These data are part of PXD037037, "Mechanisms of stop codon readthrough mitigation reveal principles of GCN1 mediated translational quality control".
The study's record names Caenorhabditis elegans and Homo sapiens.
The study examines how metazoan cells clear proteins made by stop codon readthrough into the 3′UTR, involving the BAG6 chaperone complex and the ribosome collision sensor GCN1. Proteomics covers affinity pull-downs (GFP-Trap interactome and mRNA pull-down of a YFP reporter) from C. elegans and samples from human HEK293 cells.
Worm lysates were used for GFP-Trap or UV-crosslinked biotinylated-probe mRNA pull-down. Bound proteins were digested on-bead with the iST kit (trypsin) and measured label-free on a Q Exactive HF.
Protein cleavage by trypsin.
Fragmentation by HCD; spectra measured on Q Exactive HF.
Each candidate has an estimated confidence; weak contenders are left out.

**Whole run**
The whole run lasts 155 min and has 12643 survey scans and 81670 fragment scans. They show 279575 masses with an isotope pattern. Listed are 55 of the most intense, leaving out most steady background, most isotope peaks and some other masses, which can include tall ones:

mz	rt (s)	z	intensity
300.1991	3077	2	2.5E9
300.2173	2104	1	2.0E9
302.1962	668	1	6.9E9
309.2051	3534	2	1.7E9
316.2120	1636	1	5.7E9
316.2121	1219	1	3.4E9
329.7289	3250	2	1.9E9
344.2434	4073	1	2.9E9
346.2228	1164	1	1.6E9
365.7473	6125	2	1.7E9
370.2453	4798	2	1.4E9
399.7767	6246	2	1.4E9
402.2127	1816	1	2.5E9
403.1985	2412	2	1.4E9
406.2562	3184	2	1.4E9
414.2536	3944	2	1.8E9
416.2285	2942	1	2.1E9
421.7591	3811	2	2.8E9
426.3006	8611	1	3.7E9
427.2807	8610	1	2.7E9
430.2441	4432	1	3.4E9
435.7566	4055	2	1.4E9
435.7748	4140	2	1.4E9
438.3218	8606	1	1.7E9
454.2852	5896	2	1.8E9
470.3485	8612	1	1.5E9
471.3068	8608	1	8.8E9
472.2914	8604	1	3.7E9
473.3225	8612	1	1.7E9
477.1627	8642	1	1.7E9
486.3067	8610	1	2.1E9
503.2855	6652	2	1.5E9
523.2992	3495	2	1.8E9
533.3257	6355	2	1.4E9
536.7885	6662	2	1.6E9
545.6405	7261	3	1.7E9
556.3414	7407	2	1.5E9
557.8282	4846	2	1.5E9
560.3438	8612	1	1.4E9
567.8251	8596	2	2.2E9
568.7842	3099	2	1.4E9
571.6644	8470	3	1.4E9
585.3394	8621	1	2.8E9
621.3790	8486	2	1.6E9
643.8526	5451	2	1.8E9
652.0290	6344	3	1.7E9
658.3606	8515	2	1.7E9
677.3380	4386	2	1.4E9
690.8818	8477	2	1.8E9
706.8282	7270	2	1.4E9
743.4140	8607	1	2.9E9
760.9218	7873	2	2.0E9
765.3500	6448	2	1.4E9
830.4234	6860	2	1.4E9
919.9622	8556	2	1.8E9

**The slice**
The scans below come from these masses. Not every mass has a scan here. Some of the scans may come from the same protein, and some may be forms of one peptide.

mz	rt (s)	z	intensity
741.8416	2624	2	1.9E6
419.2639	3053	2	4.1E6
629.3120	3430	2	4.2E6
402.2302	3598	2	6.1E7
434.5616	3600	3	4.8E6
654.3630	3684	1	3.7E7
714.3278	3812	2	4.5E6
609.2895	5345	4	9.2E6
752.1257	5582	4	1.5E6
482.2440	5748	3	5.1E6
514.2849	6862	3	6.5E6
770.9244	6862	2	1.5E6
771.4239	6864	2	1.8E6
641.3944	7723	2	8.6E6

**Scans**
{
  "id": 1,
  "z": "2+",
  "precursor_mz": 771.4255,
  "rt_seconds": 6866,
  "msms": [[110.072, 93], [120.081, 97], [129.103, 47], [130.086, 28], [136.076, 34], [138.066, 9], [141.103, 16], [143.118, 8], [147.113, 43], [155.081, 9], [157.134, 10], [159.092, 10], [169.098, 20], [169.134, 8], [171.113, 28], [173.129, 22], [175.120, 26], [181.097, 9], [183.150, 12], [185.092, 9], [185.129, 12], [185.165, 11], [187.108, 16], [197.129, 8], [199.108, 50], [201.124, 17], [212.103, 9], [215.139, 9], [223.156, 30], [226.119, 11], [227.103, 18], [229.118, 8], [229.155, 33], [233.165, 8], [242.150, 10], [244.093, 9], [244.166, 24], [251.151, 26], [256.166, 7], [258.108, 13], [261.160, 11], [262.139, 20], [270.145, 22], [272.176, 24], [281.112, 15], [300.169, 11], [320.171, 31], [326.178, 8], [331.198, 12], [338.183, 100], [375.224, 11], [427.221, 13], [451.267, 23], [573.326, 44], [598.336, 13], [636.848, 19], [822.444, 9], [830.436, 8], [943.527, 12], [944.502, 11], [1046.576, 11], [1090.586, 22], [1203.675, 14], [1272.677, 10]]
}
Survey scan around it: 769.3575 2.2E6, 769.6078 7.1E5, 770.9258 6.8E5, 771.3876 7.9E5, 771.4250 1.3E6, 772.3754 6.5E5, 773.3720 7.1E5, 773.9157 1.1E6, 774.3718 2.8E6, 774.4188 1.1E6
Peptide matches:
1. SLHIFLQEPTIDK selected as M+1 - very strong, 99%
From: Sorting nexin-3 (snx-3, Q9XW41)
Labelled peaks:
immonium H 110.072
immonium F 120.081
y1-H2O 129.103
y1-NH3 130.086
y1 147.113
int PT-CO 171.113
a2 173.129
int PT-H2O 181.097
int TI-H2O 197.129
int PT 199.108
b2 201.124
int TI 215.139
int LH-CO 223.156
int EP 227.103
int ID 229.118
int IF-CO 233.165
int LQ 242.150
int LH 251.151
int QE 258.108
int IF 261.160
y2 262.139
b3-H2O 320.171
b3 338.183
y3 375.224
int PTID 427.221
b4 451.267
y5 573.326
b5 598.336
b7-NH3 822.444
y7 830.436
y8 943.527
y9 1090.586
y10 1203.675

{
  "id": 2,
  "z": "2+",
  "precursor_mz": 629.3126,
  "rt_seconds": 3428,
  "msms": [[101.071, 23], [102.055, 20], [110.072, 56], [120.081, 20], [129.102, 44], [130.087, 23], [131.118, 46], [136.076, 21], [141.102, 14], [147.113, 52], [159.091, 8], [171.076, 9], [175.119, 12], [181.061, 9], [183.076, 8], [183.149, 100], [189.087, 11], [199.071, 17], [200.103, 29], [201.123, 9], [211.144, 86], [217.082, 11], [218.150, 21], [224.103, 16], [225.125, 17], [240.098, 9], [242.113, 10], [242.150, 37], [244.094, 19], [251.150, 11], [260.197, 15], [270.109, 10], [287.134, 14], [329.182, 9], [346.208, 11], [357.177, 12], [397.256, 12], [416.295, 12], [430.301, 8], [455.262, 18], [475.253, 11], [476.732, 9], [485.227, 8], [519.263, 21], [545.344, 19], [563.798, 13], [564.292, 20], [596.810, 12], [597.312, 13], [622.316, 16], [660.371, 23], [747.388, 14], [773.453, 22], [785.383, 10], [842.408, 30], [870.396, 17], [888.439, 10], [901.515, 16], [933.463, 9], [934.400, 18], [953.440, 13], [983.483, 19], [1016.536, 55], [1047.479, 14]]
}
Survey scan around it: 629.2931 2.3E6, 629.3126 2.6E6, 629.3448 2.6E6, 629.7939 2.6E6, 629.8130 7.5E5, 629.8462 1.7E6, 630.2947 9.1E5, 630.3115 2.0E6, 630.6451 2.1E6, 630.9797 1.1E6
Peptide matches:
1. PLIDANDGPM[Oxidation]AK - weak, 60%
2. PLIDANDGP[Oxidation]MAK - very weak, 15%
3. something unlisted - very weak, 25%
From: Fatty acid amide hydrolase 1 (faah-1, Q17449), if the peptide is right
Labelled peaks, taking the likeliest candidate:
y1-H2O 129.102
y1-NH3 130.087
y1 147.113
a2 183.149
y2-NH3 201.123
b2 211.144
y2 218.150
int DGP 270.109
y5-CH4SO 455.262
y5 519.263
p-CH4SO^2 597.312
y9-CH4SO 870.396
y9 934.400
y10-CH4SO 983.483
y10 1047.479

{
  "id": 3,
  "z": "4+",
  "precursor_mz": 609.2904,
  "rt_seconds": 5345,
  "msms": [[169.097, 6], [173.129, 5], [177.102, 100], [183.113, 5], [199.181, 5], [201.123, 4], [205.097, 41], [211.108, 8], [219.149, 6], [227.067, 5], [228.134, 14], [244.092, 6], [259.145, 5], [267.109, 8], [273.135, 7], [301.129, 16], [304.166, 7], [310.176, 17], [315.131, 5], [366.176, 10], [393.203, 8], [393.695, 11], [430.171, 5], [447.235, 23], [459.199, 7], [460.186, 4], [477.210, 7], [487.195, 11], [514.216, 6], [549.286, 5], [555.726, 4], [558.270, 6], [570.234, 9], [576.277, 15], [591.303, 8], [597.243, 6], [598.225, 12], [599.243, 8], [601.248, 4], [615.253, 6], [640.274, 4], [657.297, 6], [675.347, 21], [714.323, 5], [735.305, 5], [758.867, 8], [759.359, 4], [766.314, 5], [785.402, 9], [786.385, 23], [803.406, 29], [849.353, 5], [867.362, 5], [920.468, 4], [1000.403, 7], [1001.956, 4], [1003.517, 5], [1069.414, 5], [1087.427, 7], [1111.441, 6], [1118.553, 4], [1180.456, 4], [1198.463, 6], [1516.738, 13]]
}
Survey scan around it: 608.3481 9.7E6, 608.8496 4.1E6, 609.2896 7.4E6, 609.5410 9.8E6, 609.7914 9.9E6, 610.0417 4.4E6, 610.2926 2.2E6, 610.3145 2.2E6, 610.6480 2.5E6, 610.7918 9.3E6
Peptide matches:
1. GFVQDAYHPATEDSIQVEHYK - very strong, 99%
From: Fatty acid amide hydrolase 1 (faah-1, Q17449)
Labelled peaks:
int PA 169.097
int SI-CO 173.129
a2 177.102
int SI-H2O 183.113
int SI 201.123
b2 205.097
int VQ 228.134
int QD 244.092
int EH 267.109
int YH-CO 273.135
int YH 301.129
b3 304.166
y2 310.176
int QDA 315.131
int VEH 366.176
y6-H2O^2 393.203
y6-NH3^2 393.695
int EHY 430.171
y3 447.235
int DAYH 487.195
int PATED 514.216
y4-H2O 558.270
y4 576.277
int PATEDS 601.248
y5 675.347
y13^2 758.867
y6-NH3 786.385
y6 803.406
y17^2 1001.956
y8 1003.517
y9 1118.553
y13 1516.738

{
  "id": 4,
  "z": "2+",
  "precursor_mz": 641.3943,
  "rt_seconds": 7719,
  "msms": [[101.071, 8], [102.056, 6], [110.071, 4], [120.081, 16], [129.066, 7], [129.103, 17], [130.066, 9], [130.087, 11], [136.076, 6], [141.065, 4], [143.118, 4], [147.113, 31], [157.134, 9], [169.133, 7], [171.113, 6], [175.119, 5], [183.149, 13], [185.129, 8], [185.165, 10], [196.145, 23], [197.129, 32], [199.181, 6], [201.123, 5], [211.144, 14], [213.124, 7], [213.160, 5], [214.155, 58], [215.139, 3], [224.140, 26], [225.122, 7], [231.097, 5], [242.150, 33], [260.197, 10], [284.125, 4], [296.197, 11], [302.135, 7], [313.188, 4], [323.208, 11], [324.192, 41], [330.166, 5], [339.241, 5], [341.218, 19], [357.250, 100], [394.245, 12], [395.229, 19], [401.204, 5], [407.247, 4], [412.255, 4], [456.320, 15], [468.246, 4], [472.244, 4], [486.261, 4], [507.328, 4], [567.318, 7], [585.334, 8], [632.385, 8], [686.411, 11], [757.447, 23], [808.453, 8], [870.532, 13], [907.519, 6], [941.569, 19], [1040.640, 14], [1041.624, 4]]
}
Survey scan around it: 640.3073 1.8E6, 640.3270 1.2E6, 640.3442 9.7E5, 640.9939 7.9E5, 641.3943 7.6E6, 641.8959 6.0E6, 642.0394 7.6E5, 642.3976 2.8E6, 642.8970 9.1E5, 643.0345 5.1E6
Peptide matches:
1. QLVALATEVPLK - very strong, 99%
From: GLOBIN domain-containing protein (CELE_F23D12.11, C6KRL2)
Labelled peaks:
a1 101.071
immonium E 102.056
y1-H2O 129.103
y1-NH3 130.087
int VA-CO 143.118
y1 147.113
int AL-CO 157.134
int VP-CO 169.133
int VA 171.113
int PL-CO 183.149
int AL 185.129
int LV-CO 185.165
int VP 197.129
int PL 211.144
int LV 213.160
a2 214.155
b2-H2O 224.140
b2-NH3 225.122
int TE 231.097
b2 242.150
y2 260.197
int ATE-H2O 284.125
int ATE 302.135
b3-H2O 323.208
b3-NH3 324.192
int TEV 330.166
y3-H2O 339.241
b3 341.218
y3 357.250
b4-H2O 394.245
b4-NH3 395.229
int ATEV 401.204
b4 412.255
y4 456.320
b5-H2O 507.328
p-H2O^2 632.385
y6 686.411
y7 757.447
b8-H2O 808.453
y8 870.532
b9-H2O 907.519
y9 941.569
y10 1040.640

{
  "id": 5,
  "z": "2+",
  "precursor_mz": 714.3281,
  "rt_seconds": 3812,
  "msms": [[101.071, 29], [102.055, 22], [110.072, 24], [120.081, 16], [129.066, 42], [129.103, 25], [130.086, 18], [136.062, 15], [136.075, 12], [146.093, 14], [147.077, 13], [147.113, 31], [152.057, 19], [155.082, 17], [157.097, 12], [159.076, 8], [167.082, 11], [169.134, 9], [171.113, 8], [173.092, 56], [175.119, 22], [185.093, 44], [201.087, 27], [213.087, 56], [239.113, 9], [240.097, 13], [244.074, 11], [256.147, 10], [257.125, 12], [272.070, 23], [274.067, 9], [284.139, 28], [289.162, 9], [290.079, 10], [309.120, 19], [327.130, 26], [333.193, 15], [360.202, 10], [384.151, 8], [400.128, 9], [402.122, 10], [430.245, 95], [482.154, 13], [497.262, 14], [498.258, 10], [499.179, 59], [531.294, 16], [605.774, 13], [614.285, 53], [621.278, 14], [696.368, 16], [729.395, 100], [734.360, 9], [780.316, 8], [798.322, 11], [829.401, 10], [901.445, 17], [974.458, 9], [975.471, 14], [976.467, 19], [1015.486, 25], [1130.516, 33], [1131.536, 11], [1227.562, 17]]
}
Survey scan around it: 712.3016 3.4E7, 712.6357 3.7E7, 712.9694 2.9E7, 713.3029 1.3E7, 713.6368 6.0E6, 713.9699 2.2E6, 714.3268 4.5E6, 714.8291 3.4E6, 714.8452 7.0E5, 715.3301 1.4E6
Peptide matches:
1. AEPDNGDPTTPWK - very strong, 99%
From: long-chain-fatty-acid--CoA ligase (acs-17, Q18660)
Labelled peaks:
immonium E 102.055
y1-H2O 129.103
y1-NH3 130.086
y1 147.113
a2 173.092
b2 201.087
int PDN 327.130
y2 333.193
int PDNG 384.151
y3 430.245
int PDNGD 499.179
y4 531.294
y11-NH3^2 605.774
y11^2 614.285
y6 729.395
y8 901.445
y9 1015.486
y10 1130.516
y11 1227.562

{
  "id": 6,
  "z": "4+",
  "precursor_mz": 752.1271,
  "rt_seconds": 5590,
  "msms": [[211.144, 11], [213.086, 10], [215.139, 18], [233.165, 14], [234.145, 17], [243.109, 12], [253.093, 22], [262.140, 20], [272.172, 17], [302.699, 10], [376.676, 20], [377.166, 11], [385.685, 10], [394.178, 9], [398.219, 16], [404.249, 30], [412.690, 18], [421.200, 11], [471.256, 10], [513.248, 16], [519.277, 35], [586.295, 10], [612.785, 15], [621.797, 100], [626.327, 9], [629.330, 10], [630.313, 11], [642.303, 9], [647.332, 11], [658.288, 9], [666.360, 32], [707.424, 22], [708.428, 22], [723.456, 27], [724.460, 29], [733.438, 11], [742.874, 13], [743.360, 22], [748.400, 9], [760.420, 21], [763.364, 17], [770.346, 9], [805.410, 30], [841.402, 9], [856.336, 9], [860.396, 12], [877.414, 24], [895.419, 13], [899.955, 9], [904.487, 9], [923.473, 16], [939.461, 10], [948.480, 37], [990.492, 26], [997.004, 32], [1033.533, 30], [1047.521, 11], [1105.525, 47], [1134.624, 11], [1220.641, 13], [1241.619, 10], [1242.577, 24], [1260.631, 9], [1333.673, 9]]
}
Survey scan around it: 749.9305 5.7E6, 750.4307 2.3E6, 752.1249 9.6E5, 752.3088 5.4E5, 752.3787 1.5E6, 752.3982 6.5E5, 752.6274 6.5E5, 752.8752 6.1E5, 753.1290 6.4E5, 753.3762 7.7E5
Peptide matches:
1. QQHFTQAATPPPTNHESPLYLQN[Deamidated]GLSK - very strong, 98%
From: Uncharacterized protein (CELE_W05B5.1, F5GUH2)
Labelled peaks:
y2 234.145
b6-H2O^2 376.676
b6-NH3^2 377.166
b6^2 385.685
b3 394.178
y4 404.249
b7-NH3^2 412.690
b7^2 421.200
y5 519.277
y6-H2O 629.330
y6-NH3 630.313
b5 642.303
y6 647.332
y7 760.420
b6 770.346
b7 841.402
b8-NH3 895.419
y16^2 899.955
y8 923.473
y17-H2O^2 939.461
y17^2 948.480
y18^2 997.004
y19^2 1047.521
y11 1220.641

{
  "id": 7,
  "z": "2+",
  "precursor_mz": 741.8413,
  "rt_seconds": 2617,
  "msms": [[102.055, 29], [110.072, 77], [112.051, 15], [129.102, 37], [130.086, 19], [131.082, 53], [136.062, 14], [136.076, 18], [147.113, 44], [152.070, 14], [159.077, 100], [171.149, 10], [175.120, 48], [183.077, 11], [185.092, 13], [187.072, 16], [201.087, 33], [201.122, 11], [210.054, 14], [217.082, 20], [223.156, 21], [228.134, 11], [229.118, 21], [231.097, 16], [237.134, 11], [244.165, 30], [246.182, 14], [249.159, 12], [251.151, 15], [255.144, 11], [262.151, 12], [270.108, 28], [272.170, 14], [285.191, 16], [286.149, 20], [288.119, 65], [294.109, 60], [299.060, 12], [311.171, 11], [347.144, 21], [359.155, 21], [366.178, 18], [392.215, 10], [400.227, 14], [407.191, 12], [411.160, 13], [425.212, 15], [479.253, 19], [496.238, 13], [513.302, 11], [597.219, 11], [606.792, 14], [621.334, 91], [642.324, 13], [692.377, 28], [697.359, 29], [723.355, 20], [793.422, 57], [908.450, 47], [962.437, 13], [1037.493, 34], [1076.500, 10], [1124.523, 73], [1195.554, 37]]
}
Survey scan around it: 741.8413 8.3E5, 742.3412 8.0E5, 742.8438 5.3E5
Peptide matches:
1. SAEASEDTAPVYSR - very strong, 99%
From: Armadillo-type protein (CELE_Y38E10A.22, H2KMK6)
Labelled peaks:
immonium E 102.055
a2 131.082
immonium Y 136.076
b2 159.077
y1 175.120
int AE-H2O 183.077
int AE 201.087
int SE 217.082
y2 262.151
b3-H2O 270.108
b3 288.119
b4 359.155
y3 425.212
y5 621.334
y6 692.377
y7 793.422
y8 908.450
y9 1037.493
y10 1124.523
y11 1195.554

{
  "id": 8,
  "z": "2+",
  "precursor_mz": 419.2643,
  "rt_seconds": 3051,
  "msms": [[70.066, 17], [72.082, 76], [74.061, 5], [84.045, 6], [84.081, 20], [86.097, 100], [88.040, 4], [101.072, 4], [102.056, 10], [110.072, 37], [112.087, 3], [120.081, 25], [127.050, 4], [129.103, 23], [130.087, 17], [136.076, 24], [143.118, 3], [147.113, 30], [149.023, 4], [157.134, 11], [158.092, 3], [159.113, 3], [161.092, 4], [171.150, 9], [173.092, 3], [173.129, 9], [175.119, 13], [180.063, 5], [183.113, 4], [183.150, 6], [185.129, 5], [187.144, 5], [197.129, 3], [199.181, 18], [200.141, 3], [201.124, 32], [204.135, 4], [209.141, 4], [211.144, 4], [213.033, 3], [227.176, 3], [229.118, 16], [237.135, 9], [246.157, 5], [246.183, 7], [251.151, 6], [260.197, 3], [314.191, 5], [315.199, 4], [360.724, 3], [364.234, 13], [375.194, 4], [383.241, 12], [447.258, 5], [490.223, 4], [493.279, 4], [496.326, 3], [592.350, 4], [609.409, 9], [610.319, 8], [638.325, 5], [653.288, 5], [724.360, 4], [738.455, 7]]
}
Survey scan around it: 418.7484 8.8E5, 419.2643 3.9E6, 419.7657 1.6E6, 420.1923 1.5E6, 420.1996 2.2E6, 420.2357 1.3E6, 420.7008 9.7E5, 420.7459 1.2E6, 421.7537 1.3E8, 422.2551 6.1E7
Peptide matches:
1. VELIHVK - very strong, 99%
From: Uncharacterized protein (CELE_W05B5.1, F5GUH2)
Labelled peaks:
immonium V 72.082
immonium E-H2O 84.045
immonium K-NH3 84.081
immonium L/I 86.097
immonium E 102.056
immonium H 110.072
y1-H2O 129.103
y1-NH3 130.087
y1 147.113
int LI-CO 199.181
a2 201.124
int HV-CO 209.141
int LI 227.176
b2 229.118
int HV 237.135
y2 246.183
int IH 251.151
y6-H2O^2 360.724
int LIH 364.234
y3 383.241
int ELIH 493.279
y4 496.326
b5 592.350
y5 609.409
y6 738.455

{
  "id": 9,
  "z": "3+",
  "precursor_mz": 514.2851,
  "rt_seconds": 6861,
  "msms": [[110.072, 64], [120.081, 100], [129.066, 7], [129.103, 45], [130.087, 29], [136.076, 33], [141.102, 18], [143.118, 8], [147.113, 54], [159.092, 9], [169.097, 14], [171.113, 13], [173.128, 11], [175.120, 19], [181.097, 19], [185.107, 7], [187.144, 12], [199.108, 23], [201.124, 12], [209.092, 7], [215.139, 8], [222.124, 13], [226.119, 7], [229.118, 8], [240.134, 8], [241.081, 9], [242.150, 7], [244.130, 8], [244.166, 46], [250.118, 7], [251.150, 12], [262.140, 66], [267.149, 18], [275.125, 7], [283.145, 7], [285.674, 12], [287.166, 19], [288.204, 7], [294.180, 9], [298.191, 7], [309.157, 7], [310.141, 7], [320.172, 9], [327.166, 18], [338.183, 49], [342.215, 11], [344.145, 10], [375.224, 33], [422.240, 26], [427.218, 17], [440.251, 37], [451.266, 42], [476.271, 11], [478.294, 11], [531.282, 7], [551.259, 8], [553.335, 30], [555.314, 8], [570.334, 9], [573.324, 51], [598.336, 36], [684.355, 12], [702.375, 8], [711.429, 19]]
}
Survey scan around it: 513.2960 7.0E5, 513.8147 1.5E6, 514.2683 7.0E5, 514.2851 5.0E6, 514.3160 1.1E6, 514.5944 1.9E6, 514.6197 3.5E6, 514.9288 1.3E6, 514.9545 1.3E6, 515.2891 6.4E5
Peptide matches:
1. SLHIFLQEPTIDK - very strong, 99%
From: Sorting nexin-3 (snx-3, Q9XW41)
Labelled peaks:
immonium H 110.072
immonium F 120.081
y1-H2O 129.103
y1-NH3 130.087
y1 147.113
int PT-CO 171.113
a2 173.128
int PT-H2O 181.097
int TI-CO 187.144
int PT 199.108
b2 201.124
int TI 215.139
int ID 229.118
int LQ 242.150
y2-H2O 244.130
int LH 251.150
y2 262.140
y5^2 287.166
b3-H2O 320.172
b3 338.183
y3 375.224
int PTID 427.218
b4 451.266
y4 476.271
y5-H2O 555.314
y5 573.324
b5 598.336
y6-H2O 684.355
y6 702.375

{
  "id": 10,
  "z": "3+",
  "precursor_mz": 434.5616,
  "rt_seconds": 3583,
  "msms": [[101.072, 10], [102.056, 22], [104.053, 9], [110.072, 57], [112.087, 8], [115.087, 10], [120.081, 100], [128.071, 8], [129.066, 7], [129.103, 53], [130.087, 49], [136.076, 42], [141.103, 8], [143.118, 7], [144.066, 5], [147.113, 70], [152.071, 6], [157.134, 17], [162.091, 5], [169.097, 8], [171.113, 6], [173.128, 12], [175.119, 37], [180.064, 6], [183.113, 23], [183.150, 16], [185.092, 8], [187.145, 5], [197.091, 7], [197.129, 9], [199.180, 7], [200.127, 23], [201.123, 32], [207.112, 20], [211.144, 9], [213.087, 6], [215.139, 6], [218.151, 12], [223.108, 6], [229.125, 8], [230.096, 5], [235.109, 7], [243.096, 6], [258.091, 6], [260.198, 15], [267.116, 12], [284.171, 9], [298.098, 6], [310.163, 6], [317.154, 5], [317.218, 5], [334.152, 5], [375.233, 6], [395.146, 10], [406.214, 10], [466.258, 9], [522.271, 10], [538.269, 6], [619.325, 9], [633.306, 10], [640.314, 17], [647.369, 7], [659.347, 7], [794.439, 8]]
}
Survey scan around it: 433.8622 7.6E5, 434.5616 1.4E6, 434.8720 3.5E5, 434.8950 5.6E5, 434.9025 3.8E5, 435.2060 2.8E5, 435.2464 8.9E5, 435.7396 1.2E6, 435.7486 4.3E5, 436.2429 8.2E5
Peptide matches:
1. IPC[Carbamidomethyl]HFTGTAGIK - very strong, 99%
From: Fatty acid amide hydrolase 1 (faah-1, Q17449)
Labelled peaks:
immonium H 110.072
immonium F 120.081
y1-H2O 129.103
y1-NH3 130.087
y1 147.113
a2 183.150
b2 211.144
y2 260.198
y3 317.218
y9^2 466.258
y7 647.369
y8 794.439

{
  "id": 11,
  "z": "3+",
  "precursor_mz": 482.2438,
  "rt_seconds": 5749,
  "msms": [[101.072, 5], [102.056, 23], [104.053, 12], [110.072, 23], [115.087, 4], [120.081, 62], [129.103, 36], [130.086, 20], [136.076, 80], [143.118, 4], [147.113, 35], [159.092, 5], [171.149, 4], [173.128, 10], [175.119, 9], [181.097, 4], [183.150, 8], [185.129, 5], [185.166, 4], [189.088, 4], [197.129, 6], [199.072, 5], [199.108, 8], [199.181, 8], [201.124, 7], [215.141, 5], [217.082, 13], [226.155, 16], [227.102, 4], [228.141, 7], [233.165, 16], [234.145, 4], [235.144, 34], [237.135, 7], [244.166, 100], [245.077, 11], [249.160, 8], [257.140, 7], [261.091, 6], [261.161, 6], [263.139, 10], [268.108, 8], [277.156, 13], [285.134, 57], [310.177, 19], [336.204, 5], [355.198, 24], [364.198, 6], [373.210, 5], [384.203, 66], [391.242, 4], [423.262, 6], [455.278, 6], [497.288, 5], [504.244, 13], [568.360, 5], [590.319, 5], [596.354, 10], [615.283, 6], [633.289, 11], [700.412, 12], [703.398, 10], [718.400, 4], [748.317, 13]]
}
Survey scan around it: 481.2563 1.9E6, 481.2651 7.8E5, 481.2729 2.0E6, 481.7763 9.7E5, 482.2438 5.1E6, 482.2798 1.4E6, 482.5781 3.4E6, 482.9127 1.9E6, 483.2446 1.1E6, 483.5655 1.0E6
Peptide matches:
1. FHVVLTDEMEPK - very strong, 99%
From: DUF5683 domain-containing protein (CELE_R144.11, Q95QB7)
Labelled peaks:
immonium E 102.056
immonium M 104.053
immonium H 110.072
immonium F 120.081
y1-H2O 129.103
y1-NH3 130.086
y1 147.113
int TD-CO 189.088
int LT-H2O 197.129
int TD-H2O 199.072
int EP-CO 199.108
int LT 215.141
int TD 217.082
y2-H2O 226.155
int EP 227.102
int HV 237.135
y2 244.166
int DE 245.077
a2 257.140
int EM 261.091
b2 285.134
int HVV 336.204
y3-H2O 355.198
y3 373.210
b3 384.203
y4 504.244
a5 568.360
b5 596.354
y5-H2O 615.283
y5 633.289
y6 748.317

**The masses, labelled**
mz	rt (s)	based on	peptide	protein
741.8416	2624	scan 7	SAEASEDTAPVYSR	Armadillo-type protein (H2KMK6)
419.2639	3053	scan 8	VELIHVK	Uncharacterized protein (F5GUH2)
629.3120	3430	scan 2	PLIDANDGPM[Oxidation]AK (uncertain)	faah-1, if the peptide is right
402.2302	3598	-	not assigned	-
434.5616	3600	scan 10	IPC[Carbamidomethyl]HFTGTAGIK	faah-1
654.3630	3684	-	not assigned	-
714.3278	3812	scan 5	AEPDNGDPTTPWK	acs-17
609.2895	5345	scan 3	GFVQDAYHPATEDSIQVEHYK	faah-1
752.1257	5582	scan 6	QQHFTQAATPPPTNHESPLYLQN[Deamidated]GLSK	Uncharacterized protein (F5GUH2)
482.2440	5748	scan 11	FHVVLTDEMEPK	DUF5683 domain-containing protein (Q95QB7)
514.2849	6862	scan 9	SLHIFLQEPTIDK	snx-3
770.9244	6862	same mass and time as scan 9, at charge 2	SLHIFLQEPTIDK	snx-3
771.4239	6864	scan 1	SLHIFLQEPTIDK selected as M+1	snx-3
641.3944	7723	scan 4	QLVALATEVPLK	GLOBIN domain-containing protein (C6KRL2)

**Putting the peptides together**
- Scans 3 and 10: 2 peptides of Fatty acid amide hydrolase 1 (faah-1, Q17449). These scans cover residues 152-172 and 241-252 of its 572 residues. Scan 2 may belong here too.
- Scans 6 and 8: 2 peptides of Uncharacterized protein (CELE_W05B5.1, F5GUH2). These scans cover residues 146-172 and 210-216 of its 226 residues.